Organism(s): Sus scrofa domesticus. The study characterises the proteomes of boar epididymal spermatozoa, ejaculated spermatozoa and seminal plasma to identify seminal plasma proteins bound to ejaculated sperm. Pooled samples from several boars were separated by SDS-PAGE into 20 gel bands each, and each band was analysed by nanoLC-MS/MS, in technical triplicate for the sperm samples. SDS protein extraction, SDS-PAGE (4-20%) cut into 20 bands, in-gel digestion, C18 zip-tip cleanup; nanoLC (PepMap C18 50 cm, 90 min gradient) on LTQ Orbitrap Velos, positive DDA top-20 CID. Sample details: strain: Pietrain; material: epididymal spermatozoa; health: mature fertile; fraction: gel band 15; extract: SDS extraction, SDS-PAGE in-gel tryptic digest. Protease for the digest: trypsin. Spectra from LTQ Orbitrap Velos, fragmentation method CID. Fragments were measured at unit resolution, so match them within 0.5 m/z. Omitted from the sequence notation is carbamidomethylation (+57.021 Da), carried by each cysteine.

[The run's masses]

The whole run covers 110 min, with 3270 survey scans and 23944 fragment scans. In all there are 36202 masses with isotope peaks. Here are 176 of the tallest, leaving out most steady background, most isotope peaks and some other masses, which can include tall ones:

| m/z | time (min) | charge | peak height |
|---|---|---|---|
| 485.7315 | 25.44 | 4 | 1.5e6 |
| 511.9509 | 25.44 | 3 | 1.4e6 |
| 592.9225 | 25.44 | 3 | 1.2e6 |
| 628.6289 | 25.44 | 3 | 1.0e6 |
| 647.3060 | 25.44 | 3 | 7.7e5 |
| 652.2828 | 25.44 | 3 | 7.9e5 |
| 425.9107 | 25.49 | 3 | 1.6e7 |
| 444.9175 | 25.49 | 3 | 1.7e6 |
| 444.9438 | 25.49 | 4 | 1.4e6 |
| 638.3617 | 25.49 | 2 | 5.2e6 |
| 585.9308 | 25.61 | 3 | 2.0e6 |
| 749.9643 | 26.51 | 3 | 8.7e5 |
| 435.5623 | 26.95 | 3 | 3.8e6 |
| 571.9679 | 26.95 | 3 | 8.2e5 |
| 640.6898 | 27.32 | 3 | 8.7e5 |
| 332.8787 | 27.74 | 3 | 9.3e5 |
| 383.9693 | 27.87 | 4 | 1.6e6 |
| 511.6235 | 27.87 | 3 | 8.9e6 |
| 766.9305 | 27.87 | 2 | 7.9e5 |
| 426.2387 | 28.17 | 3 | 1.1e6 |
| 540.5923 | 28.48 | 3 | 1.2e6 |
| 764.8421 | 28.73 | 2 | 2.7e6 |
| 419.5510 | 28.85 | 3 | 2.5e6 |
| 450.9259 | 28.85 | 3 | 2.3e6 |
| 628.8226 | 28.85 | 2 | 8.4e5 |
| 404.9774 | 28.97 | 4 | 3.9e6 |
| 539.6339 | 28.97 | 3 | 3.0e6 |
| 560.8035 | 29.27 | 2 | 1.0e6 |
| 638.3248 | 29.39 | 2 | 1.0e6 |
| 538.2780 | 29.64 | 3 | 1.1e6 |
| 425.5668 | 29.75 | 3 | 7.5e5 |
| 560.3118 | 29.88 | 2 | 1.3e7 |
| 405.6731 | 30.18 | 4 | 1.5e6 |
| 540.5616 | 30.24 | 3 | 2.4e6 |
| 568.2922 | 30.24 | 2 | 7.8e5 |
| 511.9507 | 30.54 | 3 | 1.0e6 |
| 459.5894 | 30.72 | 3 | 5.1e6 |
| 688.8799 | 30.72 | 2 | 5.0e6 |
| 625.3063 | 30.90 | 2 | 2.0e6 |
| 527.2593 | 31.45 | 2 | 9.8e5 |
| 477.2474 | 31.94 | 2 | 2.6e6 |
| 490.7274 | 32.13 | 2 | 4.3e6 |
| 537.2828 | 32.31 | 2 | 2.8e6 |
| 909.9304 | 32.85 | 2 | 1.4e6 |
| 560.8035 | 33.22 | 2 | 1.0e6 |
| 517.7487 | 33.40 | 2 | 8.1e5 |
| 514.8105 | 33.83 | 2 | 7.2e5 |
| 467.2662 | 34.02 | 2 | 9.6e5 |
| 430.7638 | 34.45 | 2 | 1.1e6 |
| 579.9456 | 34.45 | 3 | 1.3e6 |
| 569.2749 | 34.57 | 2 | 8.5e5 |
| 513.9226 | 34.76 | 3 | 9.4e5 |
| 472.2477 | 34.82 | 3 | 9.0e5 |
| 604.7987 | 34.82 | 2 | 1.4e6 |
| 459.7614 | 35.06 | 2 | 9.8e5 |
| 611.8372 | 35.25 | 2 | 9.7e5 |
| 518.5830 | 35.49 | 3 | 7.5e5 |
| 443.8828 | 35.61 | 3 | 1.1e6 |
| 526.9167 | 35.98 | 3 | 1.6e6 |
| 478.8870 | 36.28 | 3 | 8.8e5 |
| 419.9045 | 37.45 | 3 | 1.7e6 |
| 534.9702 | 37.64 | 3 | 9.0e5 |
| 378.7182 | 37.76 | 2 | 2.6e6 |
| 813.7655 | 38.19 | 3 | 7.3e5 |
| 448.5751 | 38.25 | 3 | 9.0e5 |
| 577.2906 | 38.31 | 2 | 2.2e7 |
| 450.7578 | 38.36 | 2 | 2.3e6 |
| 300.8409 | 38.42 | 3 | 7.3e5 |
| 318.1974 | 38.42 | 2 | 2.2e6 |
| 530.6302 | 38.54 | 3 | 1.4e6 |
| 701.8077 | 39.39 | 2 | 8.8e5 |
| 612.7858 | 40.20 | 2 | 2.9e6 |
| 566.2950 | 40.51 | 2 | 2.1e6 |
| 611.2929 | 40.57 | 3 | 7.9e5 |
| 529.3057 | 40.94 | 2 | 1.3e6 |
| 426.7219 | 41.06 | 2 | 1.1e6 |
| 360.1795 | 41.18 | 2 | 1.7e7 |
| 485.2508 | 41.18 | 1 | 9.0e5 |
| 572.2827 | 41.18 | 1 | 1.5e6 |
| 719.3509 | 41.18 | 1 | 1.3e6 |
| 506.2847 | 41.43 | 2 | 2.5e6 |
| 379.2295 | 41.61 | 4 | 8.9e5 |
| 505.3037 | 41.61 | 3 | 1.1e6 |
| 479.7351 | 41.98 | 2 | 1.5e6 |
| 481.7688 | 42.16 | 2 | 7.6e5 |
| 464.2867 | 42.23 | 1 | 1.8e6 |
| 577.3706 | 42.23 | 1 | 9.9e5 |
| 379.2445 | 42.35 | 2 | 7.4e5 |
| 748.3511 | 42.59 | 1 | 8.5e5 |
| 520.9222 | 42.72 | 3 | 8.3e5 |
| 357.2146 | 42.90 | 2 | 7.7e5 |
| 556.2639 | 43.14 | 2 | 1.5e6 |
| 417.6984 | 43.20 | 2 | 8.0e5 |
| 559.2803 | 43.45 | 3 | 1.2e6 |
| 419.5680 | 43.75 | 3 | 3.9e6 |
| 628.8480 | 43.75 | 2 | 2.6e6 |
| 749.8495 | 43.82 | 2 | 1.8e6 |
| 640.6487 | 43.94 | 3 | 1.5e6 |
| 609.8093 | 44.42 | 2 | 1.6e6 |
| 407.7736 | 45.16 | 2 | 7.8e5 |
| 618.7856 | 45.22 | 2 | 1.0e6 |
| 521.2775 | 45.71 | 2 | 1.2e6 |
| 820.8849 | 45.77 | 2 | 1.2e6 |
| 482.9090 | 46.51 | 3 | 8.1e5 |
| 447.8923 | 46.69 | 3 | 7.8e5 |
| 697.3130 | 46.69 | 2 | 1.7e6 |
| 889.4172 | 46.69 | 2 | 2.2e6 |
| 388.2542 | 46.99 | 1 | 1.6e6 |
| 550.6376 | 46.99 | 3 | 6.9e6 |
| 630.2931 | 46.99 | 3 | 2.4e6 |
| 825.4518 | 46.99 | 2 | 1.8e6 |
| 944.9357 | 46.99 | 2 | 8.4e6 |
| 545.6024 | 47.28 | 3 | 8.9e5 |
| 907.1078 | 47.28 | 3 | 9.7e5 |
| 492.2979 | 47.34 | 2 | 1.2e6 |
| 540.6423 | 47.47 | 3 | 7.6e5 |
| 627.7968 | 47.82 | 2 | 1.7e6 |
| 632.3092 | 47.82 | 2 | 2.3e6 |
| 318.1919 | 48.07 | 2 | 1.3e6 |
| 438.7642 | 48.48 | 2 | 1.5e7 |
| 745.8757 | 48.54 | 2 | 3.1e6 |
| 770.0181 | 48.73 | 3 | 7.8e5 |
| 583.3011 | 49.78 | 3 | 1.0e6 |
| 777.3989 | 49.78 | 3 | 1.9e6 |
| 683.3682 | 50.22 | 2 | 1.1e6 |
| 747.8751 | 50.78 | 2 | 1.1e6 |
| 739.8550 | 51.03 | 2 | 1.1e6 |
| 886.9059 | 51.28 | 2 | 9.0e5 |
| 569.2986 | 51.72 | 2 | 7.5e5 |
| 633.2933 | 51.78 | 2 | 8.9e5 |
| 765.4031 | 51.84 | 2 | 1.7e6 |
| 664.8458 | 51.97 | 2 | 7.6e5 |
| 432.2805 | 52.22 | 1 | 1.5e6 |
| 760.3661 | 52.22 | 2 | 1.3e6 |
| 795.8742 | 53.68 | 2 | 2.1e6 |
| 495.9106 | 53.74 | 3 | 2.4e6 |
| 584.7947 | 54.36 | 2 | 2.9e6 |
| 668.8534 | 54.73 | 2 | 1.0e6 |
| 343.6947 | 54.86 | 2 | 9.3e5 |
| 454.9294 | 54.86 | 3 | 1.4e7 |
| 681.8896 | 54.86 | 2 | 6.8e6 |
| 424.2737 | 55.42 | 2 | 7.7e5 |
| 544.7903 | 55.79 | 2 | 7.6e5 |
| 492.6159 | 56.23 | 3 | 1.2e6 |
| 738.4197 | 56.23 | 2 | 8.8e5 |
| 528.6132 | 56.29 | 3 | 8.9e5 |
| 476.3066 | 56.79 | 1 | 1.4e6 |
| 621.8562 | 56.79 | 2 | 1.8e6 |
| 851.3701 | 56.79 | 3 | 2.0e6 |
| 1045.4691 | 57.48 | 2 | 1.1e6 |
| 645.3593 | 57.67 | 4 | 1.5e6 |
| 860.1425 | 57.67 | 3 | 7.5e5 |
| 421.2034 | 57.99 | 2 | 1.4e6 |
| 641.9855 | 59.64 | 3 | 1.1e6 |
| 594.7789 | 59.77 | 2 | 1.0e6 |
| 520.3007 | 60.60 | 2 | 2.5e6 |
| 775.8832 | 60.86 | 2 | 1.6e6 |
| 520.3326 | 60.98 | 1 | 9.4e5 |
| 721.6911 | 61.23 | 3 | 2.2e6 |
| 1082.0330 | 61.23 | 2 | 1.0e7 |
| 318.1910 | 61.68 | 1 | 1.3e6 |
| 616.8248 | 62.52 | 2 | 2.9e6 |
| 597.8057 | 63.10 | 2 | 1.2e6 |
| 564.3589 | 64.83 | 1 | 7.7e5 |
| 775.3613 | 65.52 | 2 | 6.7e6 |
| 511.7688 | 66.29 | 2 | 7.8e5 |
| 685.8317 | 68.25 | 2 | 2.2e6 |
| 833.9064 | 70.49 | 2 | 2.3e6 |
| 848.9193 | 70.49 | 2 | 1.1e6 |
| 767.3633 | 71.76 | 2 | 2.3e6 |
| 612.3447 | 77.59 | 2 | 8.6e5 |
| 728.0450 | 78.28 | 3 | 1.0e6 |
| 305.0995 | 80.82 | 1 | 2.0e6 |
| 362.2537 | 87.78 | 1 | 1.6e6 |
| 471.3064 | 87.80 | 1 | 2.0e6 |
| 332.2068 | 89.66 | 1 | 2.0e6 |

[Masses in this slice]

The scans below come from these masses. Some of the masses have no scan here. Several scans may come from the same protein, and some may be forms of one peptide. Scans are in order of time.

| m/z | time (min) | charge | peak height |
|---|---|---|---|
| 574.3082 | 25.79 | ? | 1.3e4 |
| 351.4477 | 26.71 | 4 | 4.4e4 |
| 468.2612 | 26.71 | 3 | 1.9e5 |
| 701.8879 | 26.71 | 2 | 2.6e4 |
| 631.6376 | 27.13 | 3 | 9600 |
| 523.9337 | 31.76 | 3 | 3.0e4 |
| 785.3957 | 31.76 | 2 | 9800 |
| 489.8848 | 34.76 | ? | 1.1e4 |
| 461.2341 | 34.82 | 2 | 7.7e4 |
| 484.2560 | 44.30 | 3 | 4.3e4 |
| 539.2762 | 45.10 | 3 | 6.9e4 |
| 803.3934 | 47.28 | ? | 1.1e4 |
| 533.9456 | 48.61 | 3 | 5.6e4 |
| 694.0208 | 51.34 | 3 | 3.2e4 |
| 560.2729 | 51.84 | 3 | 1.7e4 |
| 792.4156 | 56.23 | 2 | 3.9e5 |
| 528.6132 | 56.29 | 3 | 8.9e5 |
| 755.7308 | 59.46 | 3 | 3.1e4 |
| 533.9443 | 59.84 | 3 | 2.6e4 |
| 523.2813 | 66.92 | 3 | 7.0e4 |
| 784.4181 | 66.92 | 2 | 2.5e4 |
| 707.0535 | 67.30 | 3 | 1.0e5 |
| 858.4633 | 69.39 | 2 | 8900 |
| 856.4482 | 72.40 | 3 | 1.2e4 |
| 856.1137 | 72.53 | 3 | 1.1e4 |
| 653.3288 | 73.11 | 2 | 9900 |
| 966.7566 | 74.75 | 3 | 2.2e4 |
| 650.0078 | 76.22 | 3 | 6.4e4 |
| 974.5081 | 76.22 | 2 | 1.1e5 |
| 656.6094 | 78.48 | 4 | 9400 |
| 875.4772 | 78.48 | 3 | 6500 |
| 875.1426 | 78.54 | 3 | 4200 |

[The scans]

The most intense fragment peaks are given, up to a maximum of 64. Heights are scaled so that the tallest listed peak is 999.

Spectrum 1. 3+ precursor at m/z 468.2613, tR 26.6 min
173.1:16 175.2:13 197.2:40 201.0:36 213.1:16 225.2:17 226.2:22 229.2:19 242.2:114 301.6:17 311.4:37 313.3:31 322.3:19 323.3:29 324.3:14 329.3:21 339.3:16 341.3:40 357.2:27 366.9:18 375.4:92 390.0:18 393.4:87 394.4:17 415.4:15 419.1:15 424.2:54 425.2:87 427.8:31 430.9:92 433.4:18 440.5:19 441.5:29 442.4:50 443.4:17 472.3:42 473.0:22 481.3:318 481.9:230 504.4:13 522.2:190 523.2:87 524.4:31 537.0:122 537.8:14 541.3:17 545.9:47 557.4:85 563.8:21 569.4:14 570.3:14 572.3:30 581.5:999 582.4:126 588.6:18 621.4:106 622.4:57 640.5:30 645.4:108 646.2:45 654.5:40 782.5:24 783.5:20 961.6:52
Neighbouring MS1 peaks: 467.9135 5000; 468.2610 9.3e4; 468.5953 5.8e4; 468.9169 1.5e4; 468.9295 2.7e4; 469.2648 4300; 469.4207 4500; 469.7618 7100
Annotated peaks:
| m/z | ion |
|---|---|
| 393.4 | y3 |
| 197.2 | y3^2 |
| 522.2 | y4 |
| 621.4 | y5 |
| 311.4 | y5^2 |
| 375.4 | y6^2 |
| 961.6 | y8 |
| 481.3 | y8^2 |
| 545.9 | y9^2 |
| 581.5 | y10^2 |
| 645.4 | y11^2 |
| 430.9 | y11^3 |
| 242.2 | b2 |
| 313.3 | b3 |
| 442.4 | b4 |
| 654.5 | b6 |
| 782.5 | b7 |
| 441.5 | b8^2 |
| 537.0 | y9-H2O^2 |
| 394.4 | y3 13C |
| 443.4 | b4 13C |
| 523.2 | y4 13C |
| 622.4 | y5 13C |
Call: LKAEPDKVEAFR
Confidence: near certain
Close rivals: none

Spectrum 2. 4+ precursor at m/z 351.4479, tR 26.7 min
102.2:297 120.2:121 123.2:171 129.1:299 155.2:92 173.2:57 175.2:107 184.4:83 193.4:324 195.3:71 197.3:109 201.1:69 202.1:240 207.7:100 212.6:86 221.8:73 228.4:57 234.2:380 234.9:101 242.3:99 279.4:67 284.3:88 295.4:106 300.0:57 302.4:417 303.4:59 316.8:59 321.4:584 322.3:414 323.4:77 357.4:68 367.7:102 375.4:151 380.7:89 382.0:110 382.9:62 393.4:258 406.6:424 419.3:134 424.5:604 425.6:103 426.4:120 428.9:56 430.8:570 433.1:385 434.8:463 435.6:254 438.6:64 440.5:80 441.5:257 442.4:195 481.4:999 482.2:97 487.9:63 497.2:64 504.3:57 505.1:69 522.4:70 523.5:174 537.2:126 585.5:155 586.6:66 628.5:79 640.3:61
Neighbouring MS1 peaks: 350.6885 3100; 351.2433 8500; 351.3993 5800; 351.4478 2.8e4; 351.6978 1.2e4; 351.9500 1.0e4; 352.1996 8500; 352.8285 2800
The same neutral mass as scan 1, at another charge and at about the same time. The peaks in common include scan 1's b2, b8^2, y3, y3^2, y8^2 and y11^3.
Annotated peaks:
| m/z | ion |
|---|---|
| 175.2 | y1 |
| 393.4 | y3 |
| 197.3 | y3^2 |
| 433.1 | y7^2 |
| 481.4 | y8^2 |
| 321.4 | y8^3 |
| 430.8 | y11^3 |
| 242.3 | b2 |
| 221.8 | b4^2 |
| 441.5 | b8^2 |
| 504.3 | y4-H2O |
| 295.4 | b3-H2O |
| 375.4 | y6^2 or y3-H2O |
| 120.2 | imm. F |
Call: LKAEPDKVEAFR
Confidence: near certain
Close rivals: none

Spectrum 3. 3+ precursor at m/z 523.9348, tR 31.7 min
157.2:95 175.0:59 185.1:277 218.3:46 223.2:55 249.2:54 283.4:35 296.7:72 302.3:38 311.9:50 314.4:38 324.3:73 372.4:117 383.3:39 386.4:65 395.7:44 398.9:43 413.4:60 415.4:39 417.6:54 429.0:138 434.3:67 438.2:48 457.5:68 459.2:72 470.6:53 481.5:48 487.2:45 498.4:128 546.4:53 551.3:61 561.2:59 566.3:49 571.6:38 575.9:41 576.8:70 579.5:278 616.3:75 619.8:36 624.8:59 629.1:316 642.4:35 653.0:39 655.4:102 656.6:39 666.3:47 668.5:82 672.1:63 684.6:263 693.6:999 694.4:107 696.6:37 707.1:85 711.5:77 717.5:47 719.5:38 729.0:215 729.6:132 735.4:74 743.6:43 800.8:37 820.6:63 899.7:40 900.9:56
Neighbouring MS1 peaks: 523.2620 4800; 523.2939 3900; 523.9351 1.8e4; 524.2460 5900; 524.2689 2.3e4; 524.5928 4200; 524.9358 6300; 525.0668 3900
Annotated peaks:
| m/z | ion |
|---|---|
| 175.0 | y1 |
| 498.4 | y4 |
| 372.4 | y7^2 |
| 429.0 | y8^2 |
| 579.5 | y11^2 |
| 629.1 | y12^2 |
| 693.6 | y13^2 |
| 729.0 | y14^2 |
| 185.1 | b2 |
| 413.4 | b4 |
| 157.2 | a2 or y1-H2O |
Call: IAEVDGEISASHVSR
Confidence: near certain
Close rivals: none

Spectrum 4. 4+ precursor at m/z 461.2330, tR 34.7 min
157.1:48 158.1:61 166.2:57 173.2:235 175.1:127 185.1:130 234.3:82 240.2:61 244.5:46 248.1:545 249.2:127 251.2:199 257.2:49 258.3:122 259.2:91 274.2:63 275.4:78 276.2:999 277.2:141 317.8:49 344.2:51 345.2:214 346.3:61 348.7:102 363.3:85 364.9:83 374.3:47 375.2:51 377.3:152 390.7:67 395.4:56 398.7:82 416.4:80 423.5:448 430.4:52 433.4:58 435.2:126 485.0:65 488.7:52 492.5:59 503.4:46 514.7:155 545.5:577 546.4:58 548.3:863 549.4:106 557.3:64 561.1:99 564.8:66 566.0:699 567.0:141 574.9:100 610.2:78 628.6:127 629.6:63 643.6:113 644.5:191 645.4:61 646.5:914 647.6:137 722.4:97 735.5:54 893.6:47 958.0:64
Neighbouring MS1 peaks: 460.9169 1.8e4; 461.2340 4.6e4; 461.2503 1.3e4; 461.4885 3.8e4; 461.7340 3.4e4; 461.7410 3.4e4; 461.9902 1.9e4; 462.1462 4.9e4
Annotated peaks: -
Call: none found

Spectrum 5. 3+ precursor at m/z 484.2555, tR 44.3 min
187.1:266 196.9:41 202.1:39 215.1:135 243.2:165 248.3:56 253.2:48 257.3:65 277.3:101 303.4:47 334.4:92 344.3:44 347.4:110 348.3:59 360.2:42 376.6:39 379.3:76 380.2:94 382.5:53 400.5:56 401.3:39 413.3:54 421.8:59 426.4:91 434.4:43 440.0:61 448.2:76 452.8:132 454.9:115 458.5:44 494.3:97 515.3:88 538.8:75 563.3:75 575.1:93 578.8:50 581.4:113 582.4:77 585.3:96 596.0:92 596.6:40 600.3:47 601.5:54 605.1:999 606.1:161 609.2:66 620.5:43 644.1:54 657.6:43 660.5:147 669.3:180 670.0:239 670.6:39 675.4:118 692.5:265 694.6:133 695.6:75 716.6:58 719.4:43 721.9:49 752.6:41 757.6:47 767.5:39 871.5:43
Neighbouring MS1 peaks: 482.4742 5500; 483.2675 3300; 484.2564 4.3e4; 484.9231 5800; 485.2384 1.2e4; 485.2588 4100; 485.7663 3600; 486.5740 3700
Annotated peaks:
| m/z | ion |
|---|---|
| 347.4 | y3 |
| 494.3 | y4 |
| 581.4 | y5 |
| 694.6 | y6 |
| 605.1 | y10^2 |
| 669.3 | y11^2 |
| 243.2 | b2 |
| 379.3 | b6^2 |
| 563.3 | y5-H2O |
| 596.0 | y10-H2O^2 |
| 660.5 | y11-H2O^2 |
| 215.1 | a2 |
| 695.6 | y6 13C |
Call: LENREDLSFLSK
Confidence: near certain
Close rivals: none

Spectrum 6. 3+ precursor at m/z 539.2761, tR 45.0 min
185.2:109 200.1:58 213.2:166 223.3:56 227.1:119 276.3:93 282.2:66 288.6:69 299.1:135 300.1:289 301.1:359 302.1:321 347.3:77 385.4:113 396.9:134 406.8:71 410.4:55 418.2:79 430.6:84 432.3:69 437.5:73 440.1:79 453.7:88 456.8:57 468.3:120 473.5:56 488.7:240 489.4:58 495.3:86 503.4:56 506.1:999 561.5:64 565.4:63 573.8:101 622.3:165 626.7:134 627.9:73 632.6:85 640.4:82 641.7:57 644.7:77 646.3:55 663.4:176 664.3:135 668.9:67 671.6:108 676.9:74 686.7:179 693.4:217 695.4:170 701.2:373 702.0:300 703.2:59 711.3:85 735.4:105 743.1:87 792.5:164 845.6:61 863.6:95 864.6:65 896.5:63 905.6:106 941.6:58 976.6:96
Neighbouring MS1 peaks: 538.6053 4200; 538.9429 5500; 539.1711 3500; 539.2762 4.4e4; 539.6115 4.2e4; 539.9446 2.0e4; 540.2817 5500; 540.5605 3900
Annotated peaks:
| m/z | ion |
|---|---|
| 640.4 | y4 |
| 711.3 | y5 |
| 695.4 | y11^2 |
| 227.1 | b2 |
| 663.4 | b6 |
| 792.5 | b7 |
| 396.9 | b7^2 |
| 905.6 | b8 |
| 453.7 | b8^2 |
| 976.6 | b9 |
| 488.7 | b9^2 |
| 626.7 | b11^2 |
| 735.4 | b12^2 |
| 495.3 | y3-NH3 |
| 622.3 | y4-H2O |
| 693.4 | y5-H2O |
| 468.3 | y7-H2O^2 |
| 743.1 | y12-H2O^2 |
Call: LIIHADELAQM(ox)W(diox)K
Confidence: very likely
Close rivals: none

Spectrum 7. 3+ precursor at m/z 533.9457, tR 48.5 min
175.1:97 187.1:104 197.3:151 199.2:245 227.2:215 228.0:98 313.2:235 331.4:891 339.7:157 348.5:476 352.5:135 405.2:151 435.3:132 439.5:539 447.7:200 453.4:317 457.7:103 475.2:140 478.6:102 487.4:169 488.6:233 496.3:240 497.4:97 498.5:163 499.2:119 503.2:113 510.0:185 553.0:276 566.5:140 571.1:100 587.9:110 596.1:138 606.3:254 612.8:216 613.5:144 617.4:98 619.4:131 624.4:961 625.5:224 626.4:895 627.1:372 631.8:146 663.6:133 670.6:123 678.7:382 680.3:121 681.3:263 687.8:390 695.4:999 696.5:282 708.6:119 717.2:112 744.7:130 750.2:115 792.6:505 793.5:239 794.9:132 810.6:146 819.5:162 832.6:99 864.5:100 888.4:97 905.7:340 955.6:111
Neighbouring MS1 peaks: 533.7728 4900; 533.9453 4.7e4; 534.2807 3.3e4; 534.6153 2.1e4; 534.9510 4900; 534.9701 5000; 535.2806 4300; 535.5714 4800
Compared with scan 6, the neutral mass is about 15.99 Da lighter. The peaks in common include scan 6's b2, b7, b8, b8^2 and b11^2. Shifted by that mass, divided by the ion's charge: scan 6's y4 to 624.4, y5 to 695.4, y11^2 to 687.8.
Annotated peaks:
| m/z | ion |
|---|---|
| 496.3 | y3 |
| 624.4 | y4 |
| 695.4 | y5 |
| 348.5 | y5^2 |
| 687.8 | y11^2 |
| 227.2 | b2 |
| 792.6 | b7 |
| 905.7 | b8 |
| 453.4 | b8^2 |
| 553.0 | b10^2 |
| 626.4 | b11^2 |
| 331.4 | y2-H2O |
| 497.4 | y3 13C |
| 625.5 | y4 13C |
| 696.5 | y5 13C |
| 793.5 | b7 13C |
Call: LIIHADELAQM(ox)W(ox)K
Confidence: likely
Close rivals: none

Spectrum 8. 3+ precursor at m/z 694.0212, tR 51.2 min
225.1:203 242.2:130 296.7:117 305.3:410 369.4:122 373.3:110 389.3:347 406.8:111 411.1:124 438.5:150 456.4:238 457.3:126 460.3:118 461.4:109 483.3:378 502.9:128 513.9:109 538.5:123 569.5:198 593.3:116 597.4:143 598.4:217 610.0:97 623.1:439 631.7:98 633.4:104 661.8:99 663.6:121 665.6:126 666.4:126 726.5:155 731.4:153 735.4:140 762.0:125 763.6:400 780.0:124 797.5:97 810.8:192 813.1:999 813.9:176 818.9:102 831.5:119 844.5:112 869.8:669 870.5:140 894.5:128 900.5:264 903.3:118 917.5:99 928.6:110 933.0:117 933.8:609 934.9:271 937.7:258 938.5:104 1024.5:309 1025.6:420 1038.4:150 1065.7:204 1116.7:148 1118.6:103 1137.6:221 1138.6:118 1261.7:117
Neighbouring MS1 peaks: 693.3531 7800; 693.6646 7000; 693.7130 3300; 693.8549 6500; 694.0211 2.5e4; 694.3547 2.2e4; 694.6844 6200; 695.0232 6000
Annotated peaks:
| m/z | ion |
|---|---|
| 369.4 | y3 |
| 483.3 | y5 |
| 242.2 | y5^2 |
| 598.4 | y6 |
| 735.4 | y7 |
| 1024.5 | y10 |
| 1137.6 | y11 |
| 569.5 | y11^2 |
| 763.6 | y14^2 |
| 813.1 | y15^2 |
| 869.8 | y16^2 |
| 933.8 | y17^2 |
| 623.1 | y17^3 |
| 456.4 | b4 |
| 844.5 | b7 |
| 610.0 | y12-H2O^2 |
| 818.9 | b15-H2O^2 |
| 1138.6 | y11 13C |
Call: TLKIVCEVLSSDHDGGPPR
Confidence: near certain
Close rivals: none

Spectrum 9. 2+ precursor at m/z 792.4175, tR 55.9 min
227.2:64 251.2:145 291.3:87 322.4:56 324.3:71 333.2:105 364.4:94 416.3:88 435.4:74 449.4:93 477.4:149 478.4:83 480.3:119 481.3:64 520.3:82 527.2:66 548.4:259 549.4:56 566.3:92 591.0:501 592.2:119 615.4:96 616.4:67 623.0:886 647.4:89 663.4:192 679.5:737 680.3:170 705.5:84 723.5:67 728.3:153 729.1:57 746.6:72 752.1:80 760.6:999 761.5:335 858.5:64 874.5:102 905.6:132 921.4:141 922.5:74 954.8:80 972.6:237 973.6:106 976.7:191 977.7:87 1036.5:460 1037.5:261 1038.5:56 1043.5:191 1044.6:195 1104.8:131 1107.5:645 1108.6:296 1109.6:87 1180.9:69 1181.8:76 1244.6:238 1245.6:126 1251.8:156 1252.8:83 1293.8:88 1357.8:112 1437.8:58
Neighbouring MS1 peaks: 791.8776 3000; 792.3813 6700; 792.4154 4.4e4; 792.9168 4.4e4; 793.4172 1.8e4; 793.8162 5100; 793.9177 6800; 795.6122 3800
Compared with scan 6, this peptide measures about 31.99 Da lighter. The peaks in common include that scan's b2, b6, b8 and b9.
Annotated peaks:
| m/z | ion |
|---|---|
| 333.2 | y2 |
| 480.3 | y3 |
| 921.4 | y7 |
| 1036.5 | y8 |
| 1107.5 | y9 |
| 1244.6 | y10 |
| 623.0 | y10^2 |
| 1357.8 | y11 |
| 227.2 | b2 |
| 477.4 | b4 |
| 548.4 | b5 |
| 663.4 | b6 |
| 905.6 | b8 |
| 976.7 | b9 |
| 1104.8 | b10 |
| 1251.8 | b11 |
| 1437.8 | b12 |
| 322.4 | b3-H2O |
| 449.4 | a4 |
| 520.3 | a5 |
| 679.5 | y5 or y11^2 |
| 549.4 | b5 13C |
| 922.5 | y7 13C |
| 977.7 | b9 13C |
| 1037.5 | y8 13C |
| 1108.6 | y9 13C |
| 1245.6 | y10 13C |
| 1252.8 | b11 13C |
Call: LIIHADELAQM(ox)WK
Confidence: near certain
Close rivals: none

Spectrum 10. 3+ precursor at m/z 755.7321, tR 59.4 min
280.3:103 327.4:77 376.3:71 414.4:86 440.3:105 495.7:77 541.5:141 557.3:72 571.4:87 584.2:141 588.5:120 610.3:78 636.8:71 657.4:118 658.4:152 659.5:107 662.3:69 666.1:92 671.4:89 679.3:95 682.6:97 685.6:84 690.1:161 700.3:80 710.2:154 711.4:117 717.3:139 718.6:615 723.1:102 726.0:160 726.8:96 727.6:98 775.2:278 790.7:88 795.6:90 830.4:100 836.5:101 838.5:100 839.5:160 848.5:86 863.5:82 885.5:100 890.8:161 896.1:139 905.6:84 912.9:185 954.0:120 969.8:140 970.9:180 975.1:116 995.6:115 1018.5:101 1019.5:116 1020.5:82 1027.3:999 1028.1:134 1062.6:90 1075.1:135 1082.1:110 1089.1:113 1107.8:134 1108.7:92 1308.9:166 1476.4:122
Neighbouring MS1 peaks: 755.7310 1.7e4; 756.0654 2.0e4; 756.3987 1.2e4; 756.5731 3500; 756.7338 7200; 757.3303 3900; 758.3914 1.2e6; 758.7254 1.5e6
Annotated peaks:
| m/z | ion |
|---|---|
| 588.5 | y6 |
| 1107.8 | y10 |
| 690.1 | y13^2 |
| 718.6 | y14^2 |
| 912.9 | y17^2 |
| 1027.3 | y19^2 |
| 723.1 | y20^3 |
| 327.4 | b3 |
| 830.4 | b7 |
| 954.0 | b18^2 |
| 717.3 | b6 or y7 |
| 775.2 | y15^2 or b14^2 |
| 839.5 | b15^2 or y16^2 |
| 1108.7 | y10 13C |
Call: VLNNM(ox)EIGASLFDKEGATIVK
Confidence: near certain
Close rivals: none

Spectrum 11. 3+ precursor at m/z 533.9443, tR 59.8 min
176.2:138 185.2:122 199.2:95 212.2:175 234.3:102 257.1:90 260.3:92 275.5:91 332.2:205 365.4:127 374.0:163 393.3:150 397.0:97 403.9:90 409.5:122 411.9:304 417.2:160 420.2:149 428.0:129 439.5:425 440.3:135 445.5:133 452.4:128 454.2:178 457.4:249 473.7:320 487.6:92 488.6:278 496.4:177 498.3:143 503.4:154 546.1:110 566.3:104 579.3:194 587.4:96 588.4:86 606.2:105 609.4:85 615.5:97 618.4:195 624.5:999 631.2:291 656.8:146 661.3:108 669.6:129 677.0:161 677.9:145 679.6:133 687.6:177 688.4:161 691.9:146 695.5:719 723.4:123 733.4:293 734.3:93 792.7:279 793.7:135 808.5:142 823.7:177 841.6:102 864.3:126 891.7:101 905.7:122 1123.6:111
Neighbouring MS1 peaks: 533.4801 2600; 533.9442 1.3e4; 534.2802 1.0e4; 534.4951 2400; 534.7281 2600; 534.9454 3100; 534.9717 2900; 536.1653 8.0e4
Against scan 6, the neutral mass is about 16.00 Da lighter. Recurring here: scan 6's b7, b7^2 and b8. Moved by the same mass, divided by the ion's charge: scan 6's b11^2 to 618.4, y4 to 624.5, y5 to 695.5, y11^2 to 687.6.
Annotated peaks:
| m/z | ion |
|---|---|
| 365.4 | y2 |
| 496.4 | y3 |
| 624.5 | y4 |
| 695.5 | y5 |
| 808.5 | y6 |
| 1123.6 | y9 |
| 631.2 | y10^2 |
| 687.6 | y11^2 |
| 792.7 | b7 |
| 397.0 | b7^2 |
| 905.7 | b8 |
| 618.4 | b11^2 |
| 793.7 | b7 13C |
Call: LIIHADELAQMW(diox)K
Confidence: very likely
Close rivals: LIIHADELAQM(diox)WK (long shot)
These differ only in where the modification sits.

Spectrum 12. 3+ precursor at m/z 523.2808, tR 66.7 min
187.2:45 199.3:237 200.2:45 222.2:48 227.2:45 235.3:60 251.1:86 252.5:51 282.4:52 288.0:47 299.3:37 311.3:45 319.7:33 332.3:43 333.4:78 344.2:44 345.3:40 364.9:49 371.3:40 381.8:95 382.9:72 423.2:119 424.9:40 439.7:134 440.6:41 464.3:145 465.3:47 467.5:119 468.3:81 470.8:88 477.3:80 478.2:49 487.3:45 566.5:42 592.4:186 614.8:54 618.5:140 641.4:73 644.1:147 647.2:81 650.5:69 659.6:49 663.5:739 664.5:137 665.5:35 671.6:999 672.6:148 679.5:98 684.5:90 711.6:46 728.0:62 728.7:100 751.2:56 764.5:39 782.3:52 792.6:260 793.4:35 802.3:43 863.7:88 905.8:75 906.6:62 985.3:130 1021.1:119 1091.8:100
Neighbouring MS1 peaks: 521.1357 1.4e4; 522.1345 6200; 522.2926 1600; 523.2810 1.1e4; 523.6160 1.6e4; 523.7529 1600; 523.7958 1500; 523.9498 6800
Compared with scan 9, this peptide measures about 16.00 Da lighter. Recurring here: scan 9's b2, b4, b8 and y2. Moved by the same mass, divided by the ion's charge: scan 9's y3 to 464.3, y10^2 to 614.8.
Annotated peaks:
| m/z | ion |
|---|---|
| 333.4 | y2 |
| 464.3 | y3 |
| 592.4 | y4 |
| 663.5 | y5 |
| 614.8 | y10^2 |
| 671.6 | y11^2 |
| 728.0 | y12^2 |
| 227.2 | b2 |
| 477.3 | b4 |
| 792.6 | b7 |
| 905.8 | b8 |
| 618.5 | b11^2 |
| 711.6 | b12^2 |
| 199.3 | a2 |
| 465.3 | y3 13C |
| 664.5 | y5 13C |
| 793.4 | b7 13C |
Call: LIIHADELAQMWK
Confidence: near certain
Close rivals: none

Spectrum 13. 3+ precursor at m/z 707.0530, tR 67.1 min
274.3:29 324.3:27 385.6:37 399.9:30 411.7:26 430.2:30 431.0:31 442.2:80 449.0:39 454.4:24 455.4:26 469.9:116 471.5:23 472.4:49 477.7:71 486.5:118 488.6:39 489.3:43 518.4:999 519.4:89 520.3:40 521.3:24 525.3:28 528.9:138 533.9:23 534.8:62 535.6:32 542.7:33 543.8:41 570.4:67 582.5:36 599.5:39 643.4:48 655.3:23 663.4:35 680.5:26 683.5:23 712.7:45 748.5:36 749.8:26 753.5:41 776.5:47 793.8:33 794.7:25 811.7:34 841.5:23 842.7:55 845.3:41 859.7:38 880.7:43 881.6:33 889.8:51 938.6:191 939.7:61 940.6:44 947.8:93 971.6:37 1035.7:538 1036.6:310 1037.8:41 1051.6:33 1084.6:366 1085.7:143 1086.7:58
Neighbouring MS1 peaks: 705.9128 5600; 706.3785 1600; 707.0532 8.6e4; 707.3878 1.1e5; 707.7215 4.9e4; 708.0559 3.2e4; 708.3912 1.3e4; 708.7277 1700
Annotated peaks:
| m/z | ion |
|---|---|
| 599.5 | y5 |
| 841.5 | y7 |
| 938.6 | y8 |
| 469.9 | y8^2 |
| 1035.7 | y9 |
| 518.4 | y9^2 |
| 947.8 | y16^2 |
| 442.2 | b4 |
| 570.4 | b5 |
| 971.6 | b8 |
| 486.5 | b8^2 |
| 1084.6 | b9 |
| 939.7 | y8 13C |
| 1036.6 | y9 13C |
| 1085.7 | b9 13C |
Call: PQTDKQICIPPELPELLK
Confidence: near certain
Close rivals: none

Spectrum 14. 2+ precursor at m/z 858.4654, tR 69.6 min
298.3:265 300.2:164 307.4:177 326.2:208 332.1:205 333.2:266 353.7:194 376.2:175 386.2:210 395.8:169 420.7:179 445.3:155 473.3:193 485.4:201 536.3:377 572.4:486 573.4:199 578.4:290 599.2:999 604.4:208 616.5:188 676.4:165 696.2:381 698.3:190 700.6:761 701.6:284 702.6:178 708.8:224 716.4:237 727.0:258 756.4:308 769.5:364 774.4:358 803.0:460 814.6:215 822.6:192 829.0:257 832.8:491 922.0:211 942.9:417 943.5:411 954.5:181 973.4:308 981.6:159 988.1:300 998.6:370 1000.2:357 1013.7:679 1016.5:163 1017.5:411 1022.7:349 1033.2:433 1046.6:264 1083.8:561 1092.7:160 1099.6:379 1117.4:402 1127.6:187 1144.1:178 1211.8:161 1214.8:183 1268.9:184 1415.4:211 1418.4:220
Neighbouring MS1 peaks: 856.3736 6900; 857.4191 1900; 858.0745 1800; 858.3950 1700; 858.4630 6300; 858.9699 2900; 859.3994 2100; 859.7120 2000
Annotated peaks:
| m/z | ion |
|---|---|
| 599.2 | y5 |
| 700.6 | y6 |
| 1013.7 | y9 |
| 616.5 | y10^2 |
| 485.4 | b5 |
| 774.4 | b7 |
| 1016.5 | b9 |
| 1117.4 | b10 |
| 756.4 | b7-H2O |
| 998.6 | b9-H2O |
| 1099.6 | b10-H2O |
| 1214.8 | b11 or y10-NH3 |
| 701.6 | y6 13C |
Call: VALSNW(diox)AELTPELLK
Confidence: very likely
Close rivals: none

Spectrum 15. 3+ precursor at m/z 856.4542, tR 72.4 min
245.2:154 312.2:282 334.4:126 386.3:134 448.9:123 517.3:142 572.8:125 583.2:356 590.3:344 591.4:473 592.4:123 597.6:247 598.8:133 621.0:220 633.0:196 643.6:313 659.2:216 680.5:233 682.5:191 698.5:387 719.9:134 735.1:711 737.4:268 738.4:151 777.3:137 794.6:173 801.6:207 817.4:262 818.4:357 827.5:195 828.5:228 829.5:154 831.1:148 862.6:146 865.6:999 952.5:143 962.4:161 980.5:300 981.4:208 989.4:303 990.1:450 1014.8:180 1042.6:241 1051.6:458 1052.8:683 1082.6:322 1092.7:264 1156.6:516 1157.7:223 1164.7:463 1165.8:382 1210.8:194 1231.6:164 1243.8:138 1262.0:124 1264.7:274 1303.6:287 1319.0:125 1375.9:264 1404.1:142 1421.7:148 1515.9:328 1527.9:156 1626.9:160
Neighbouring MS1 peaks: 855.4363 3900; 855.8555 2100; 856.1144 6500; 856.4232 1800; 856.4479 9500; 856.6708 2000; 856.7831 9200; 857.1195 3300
Annotated peaks:
| m/z | ion |
|---|---|
| 590.3 | y5 |
| 737.4 | y6 |
| 865.6 | y7 |
| 980.5 | y8 |
| 1051.6 | y9 |
| 1164.7 | y10 |
| 583.2 | y10^2 |
| 818.4 | y21^3 |
| 698.5 | b6 |
| 1156.6 | b10 |
| 1515.9 | b13 |
| 989.4 | b17^2 |
| 1210.8 | b21^2 |
| 680.5 | b6-H2O |
| 827.5 | b7-H2O |
| 828.5 | b7-NH3 |
| 643.6 | b11-H2O^2 |
| 738.4 | y6 13C |
| 829.5 | b7-NH3 13C |
| 981.4 | y8 13C |
| 1157.7 | b10 13C |
| 1165.8 | y10 13C |
Call: NRVNITFPVDFVIADKFEENAK selected as M+1
Confidence: very likely
Close rivals: none

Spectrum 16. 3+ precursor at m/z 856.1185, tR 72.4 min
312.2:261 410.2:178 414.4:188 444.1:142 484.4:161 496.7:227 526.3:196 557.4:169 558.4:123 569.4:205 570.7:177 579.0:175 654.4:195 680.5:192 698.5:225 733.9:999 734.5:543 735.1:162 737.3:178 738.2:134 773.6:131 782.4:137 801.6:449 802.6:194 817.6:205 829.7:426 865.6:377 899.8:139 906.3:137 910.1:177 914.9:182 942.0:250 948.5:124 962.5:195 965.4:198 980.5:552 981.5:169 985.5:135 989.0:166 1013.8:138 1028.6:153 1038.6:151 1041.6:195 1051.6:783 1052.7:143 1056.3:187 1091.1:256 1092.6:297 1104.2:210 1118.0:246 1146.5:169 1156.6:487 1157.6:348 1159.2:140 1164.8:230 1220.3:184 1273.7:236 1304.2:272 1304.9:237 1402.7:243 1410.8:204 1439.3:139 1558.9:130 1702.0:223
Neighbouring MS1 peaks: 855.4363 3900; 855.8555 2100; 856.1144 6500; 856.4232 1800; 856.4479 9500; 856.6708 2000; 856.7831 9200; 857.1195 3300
Annotated peaks:
| m/z | ion |
|---|---|
| 737.3 | y6 |
| 865.6 | y7 |
| 980.5 | y8 |
| 1051.6 | y9 |
| 1164.8 | y10 |
| 1410.8 | y12 |
| 985.5 | y17^2 |
| 484.4 | b4 |
| 698.5 | b6 |
| 1041.6 | b9 |
| 1156.6 | b10 |
| 579.0 | b10^2 |
| 1402.7 | b12 |
| 1702.0 | b15 |
| 989.0 | b17^2 |
| 1118.0 | b19^2 |
| 962.5 | y8-H2O |
| 680.5 | b6-H2O |
| 981.5 | y8 13C |
| 1052.7 | y9 13C |
| 1157.6 | b10 13C |
Call: NRVNITFPVDFVIADKFEENAK
Confidence: near certain
Close rivals: none

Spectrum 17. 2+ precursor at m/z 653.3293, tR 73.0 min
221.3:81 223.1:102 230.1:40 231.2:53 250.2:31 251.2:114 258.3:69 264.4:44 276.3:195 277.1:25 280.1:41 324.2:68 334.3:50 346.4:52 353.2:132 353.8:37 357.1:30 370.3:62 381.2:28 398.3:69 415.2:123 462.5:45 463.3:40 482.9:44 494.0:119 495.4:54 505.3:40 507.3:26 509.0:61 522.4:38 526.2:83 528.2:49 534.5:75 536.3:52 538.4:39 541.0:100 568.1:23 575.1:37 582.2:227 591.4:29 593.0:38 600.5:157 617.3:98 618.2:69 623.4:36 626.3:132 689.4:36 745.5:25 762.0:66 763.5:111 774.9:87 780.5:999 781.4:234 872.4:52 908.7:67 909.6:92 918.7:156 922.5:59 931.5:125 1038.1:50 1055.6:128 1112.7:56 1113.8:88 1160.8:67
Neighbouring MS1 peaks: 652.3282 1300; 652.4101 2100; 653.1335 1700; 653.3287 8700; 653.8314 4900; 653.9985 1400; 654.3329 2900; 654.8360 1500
Annotated peaks:
| m/z | ion |
|---|---|
| 276.3 | y2 |
| 536.3 | y4 |
| 780.5 | y6 |
| 908.7 | y7 |
| 1055.6 | y8 |
| 251.2 | b2 |
| 398.3 | b3 |
| 526.2 | b4 |
| 623.4 | b5 |
| 258.3 | y2-H2O |
| 763.5 | y6-NH3 |
| 223.1 | a2 |
| 370.3 | a3 |
| 781.4 | y6 13C |
Call: SYFQPFFLEK
Confidence: near certain
Close rivals: none

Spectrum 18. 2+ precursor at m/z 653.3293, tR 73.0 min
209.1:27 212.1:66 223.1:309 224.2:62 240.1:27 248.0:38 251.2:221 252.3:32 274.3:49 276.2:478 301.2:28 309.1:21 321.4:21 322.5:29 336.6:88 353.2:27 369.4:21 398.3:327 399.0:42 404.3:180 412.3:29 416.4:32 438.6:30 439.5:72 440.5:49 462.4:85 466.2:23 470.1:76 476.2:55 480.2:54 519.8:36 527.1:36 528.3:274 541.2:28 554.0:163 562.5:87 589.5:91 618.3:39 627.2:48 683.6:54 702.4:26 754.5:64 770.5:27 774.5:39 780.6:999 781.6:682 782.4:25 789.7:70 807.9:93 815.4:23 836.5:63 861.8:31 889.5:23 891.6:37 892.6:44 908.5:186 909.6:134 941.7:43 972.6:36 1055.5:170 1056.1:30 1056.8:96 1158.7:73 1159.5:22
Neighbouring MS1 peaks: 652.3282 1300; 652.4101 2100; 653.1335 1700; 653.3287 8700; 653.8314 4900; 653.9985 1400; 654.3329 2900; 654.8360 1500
Same precursor as scan 17 and at about the same time. The peaks in common include scan 17's b2, b3, y2, y6, y7 and y8.
Annotated peaks:
| m/z | ion |
|---|---|
| 276.2 | y2 |
| 780.6 | y6 |
| 908.5 | y7 |
| 1055.5 | y8 |
| 528.3 | y8^2 |
| 251.2 | b2 |
| 398.3 | b3 |
| 770.5 | b6 |
| 223.1 | a2 |
| 889.5 | a7 |
| 909.6 | y7 13C |
Call: SYFQPFFLEK
Confidence: near certain
Close rivals: none

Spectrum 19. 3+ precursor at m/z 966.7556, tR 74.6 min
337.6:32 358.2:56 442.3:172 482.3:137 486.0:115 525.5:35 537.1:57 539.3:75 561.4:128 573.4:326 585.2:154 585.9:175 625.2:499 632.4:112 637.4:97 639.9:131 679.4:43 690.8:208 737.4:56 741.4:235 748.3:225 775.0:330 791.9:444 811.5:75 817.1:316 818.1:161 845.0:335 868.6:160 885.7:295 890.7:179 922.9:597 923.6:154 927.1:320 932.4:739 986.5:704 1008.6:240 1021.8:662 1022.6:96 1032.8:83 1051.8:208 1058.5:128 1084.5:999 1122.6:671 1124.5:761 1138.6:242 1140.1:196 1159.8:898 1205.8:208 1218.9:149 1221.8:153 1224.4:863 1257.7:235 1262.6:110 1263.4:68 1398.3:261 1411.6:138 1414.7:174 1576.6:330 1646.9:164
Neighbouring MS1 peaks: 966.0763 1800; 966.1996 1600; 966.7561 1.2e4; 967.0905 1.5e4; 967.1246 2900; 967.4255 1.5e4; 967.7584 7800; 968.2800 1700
Annotated peaks: -
Call: no confident match

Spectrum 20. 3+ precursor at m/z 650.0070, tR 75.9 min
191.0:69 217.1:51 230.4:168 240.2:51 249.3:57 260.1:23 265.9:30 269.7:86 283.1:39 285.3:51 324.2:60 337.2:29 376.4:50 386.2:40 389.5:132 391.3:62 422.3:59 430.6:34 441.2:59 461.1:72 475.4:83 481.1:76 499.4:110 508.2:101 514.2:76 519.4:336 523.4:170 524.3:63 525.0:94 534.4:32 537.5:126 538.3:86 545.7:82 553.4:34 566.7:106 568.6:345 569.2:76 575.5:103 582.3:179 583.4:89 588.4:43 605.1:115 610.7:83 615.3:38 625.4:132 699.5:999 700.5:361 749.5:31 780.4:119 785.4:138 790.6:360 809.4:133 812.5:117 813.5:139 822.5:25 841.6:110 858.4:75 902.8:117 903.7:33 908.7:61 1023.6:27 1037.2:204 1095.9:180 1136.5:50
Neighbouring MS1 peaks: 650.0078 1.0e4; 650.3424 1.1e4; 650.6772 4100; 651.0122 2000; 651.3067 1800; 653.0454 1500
Annotated peaks:
| m/z | ion |
|---|---|
| 260.1 | y2 |
| 699.5 | y7 |
| 812.5 | y8 |
| 269.7 | b4^2 |
| 780.4 | b6 |
| 519.4 | b8^2 |
| 1136.5 | b9 |
| 568.6 | b9^2 |
| 1023.6 | y10-NH3 |
| 625.4 | b10^2 or y6-NH3 |
| 700.5 | y7 13C |
Call: M(ox)LNYIEQEVIGPDGLIK
Confidence: near certain
Close rivals: none

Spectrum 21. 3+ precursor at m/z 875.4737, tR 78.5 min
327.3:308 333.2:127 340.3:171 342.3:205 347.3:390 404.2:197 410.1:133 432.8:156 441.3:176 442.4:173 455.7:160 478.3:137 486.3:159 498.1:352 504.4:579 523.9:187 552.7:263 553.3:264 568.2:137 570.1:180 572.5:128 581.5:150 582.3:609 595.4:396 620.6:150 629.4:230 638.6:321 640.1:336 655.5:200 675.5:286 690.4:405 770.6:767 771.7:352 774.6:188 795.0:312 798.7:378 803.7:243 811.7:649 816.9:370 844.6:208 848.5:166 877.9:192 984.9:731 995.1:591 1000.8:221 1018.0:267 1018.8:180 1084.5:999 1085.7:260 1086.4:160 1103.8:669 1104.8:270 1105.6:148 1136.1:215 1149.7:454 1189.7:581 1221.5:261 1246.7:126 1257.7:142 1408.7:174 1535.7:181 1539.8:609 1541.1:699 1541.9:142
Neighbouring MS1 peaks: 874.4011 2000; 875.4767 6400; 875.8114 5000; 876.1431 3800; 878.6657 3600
Annotated peaks:
| m/z | ion |
|---|---|
| 877.9 | y7 |
| 1103.8 | y9 |
| 552.7 | y9^2 |
| 1539.8 | y13 |
| 770.6 | y13^2 |
| 327.3 | b3 |
| 811.7 | b7 |
| 486.3 | b8^2 |
| 1084.5 | b9 |
| 640.1 | b11^2 |
| 553.3 | b5-NH3 |
| 1085.7 | b9 13C |
| 1104.8 | y9 13C |
Call: PQTDKQICIPPELPELLKQFTK selected as M+1
Confidence: long shot
Close rivals: none

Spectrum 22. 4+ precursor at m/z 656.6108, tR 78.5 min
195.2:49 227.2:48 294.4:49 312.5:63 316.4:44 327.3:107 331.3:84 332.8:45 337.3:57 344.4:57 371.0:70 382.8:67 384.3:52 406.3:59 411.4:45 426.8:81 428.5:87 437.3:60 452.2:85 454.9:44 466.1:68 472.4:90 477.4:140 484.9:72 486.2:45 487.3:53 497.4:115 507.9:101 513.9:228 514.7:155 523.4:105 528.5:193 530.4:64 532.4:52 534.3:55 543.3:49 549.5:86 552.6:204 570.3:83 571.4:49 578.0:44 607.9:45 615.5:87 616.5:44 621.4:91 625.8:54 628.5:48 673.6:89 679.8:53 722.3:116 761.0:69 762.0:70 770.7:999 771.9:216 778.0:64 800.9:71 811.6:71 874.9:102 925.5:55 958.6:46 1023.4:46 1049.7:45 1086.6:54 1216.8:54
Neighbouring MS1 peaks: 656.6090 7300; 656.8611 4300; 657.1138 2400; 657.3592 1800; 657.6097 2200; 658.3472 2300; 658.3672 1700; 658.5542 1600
Relative to scan 13, the neutral mass is about 504.28 Da heavier. Recurring here: that scan's b5. Moved by the same mass, divided by the ion's charge: scan 13's y8^2 to 722.3 (y12^2 here), y9^2 to 770.7 (y13^2 here).
Annotated peaks:
| m/z | ion |
|---|---|
| 523.4 | y4 |
| 382.8 | y6^2 |
| 552.6 | y9^2 |
| 1216.8 | y10 |
| 673.6 | y11^2 |
| 722.3 | y12^2 |
| 770.7 | y13^2 |
| 327.3 | b3 |
| 570.3 | b5 |
| 811.6 | b7 |
| 406.3 | b7^2 |
Call: PQTDKQICIPPELPELLKQFTK
Confidence: near certain
Close rivals: none

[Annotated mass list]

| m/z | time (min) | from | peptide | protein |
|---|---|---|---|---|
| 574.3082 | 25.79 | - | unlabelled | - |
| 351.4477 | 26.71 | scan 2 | LKAEPDKVEAFR | PGK2 |
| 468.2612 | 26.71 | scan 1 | LKAEPDKVEAFR | PGK2 |
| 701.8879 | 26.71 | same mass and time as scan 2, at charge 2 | LKAEPDKVEAFR | PGK2 |
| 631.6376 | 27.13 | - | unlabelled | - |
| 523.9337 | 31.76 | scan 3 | IAEVDGEISASHVSR | ROPN1 |
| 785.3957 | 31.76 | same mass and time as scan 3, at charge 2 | IAEVDGEISASHVSR | ROPN1 |
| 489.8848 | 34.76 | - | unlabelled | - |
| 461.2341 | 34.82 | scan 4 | unlabelled | - |
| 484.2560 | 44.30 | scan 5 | LENREDLSFLSK | Outer dynein arm-docking complex subunit 4 (A0A8D1T7N7) |
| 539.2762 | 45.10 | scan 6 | LIIHADELAQM(ox)W(diox)K | ROPN1 |
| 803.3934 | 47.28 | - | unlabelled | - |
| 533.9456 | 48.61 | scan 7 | LIIHADELAQM(ox)W(ox)K (uncertain) | ROPN1, if the peptide is right |
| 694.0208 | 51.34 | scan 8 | TLKIVCEVLSSDHDGGPPR | ROPN1 |
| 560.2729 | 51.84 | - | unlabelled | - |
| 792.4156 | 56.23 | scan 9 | LIIHADELAQM(ox)WK | ROPN1 |
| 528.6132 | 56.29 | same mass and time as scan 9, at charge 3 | LIIHADELAQM(ox)WK | ROPN1 |
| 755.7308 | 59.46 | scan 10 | VLNNM(ox)EIGASLFDKEGATIVK | PGK2 |
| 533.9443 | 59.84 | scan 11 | LIIHADELAQMW(diox)K (site uncertain) | ROPN1 |
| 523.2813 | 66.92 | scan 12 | LIIHADELAQMWK | ROPN1 |
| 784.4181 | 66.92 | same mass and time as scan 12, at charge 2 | LIIHADELAQMWK | ROPN1 |
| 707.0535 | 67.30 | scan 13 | PQTDKQICIPPELPELLK | ROPN1 |
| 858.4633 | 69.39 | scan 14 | VALSNW(diox)AELTPELLK | ROPN1 |
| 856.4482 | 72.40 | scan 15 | NRVNITFPVDFVIADKFEENAK selected as M+1 | PGK2 |
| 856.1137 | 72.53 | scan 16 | NRVNITFPVDFVIADKFEENAK | PGK2 |
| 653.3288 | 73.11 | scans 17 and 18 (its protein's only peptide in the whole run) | SYFQPFFLEK | Cilia- and flagella-associated protein HOATZ (A0A8D0YAT1) (rests on one peptide) |
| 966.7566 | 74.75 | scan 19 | unlabelled | - |
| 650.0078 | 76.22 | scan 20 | M(ox)LNYIEQEVIGPDGLIK | ROPN1 |
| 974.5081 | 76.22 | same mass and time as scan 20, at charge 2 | M(ox)LNYIEQEVIGPDGLIK | ROPN1 |
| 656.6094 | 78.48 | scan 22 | PQTDKQICIPPELPELLKQFTK | ROPN1 |
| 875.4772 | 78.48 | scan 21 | PQTDKQICIPPELPELLKQFTK selected as M+1 (only a guess) | ROPN1, if the peptide is right |
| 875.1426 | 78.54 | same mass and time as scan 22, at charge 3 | PQTDKQICIPPELPELLKQFTK | ROPN1 |

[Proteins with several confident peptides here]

- Scans 1, 2, 10, 15 and 16: 3 peptides of Phosphoglycerate kinase 2 (PGK2, Q6RI85). These scans cover residues 140-151, 247-267 and 276-297 of its 417 residues.
- Scans 3, 6, 8, 9, 11, 12, 13, 14, 20 and 22: 7 peptides of Rhophilin associated tail protein 1 (ROPN1, I3LT05). These scans cover residues 2-23, 59-73, 83-95, 137-155 and 168-199 of its 212 residues. Scans 7 and 21 may belong here too.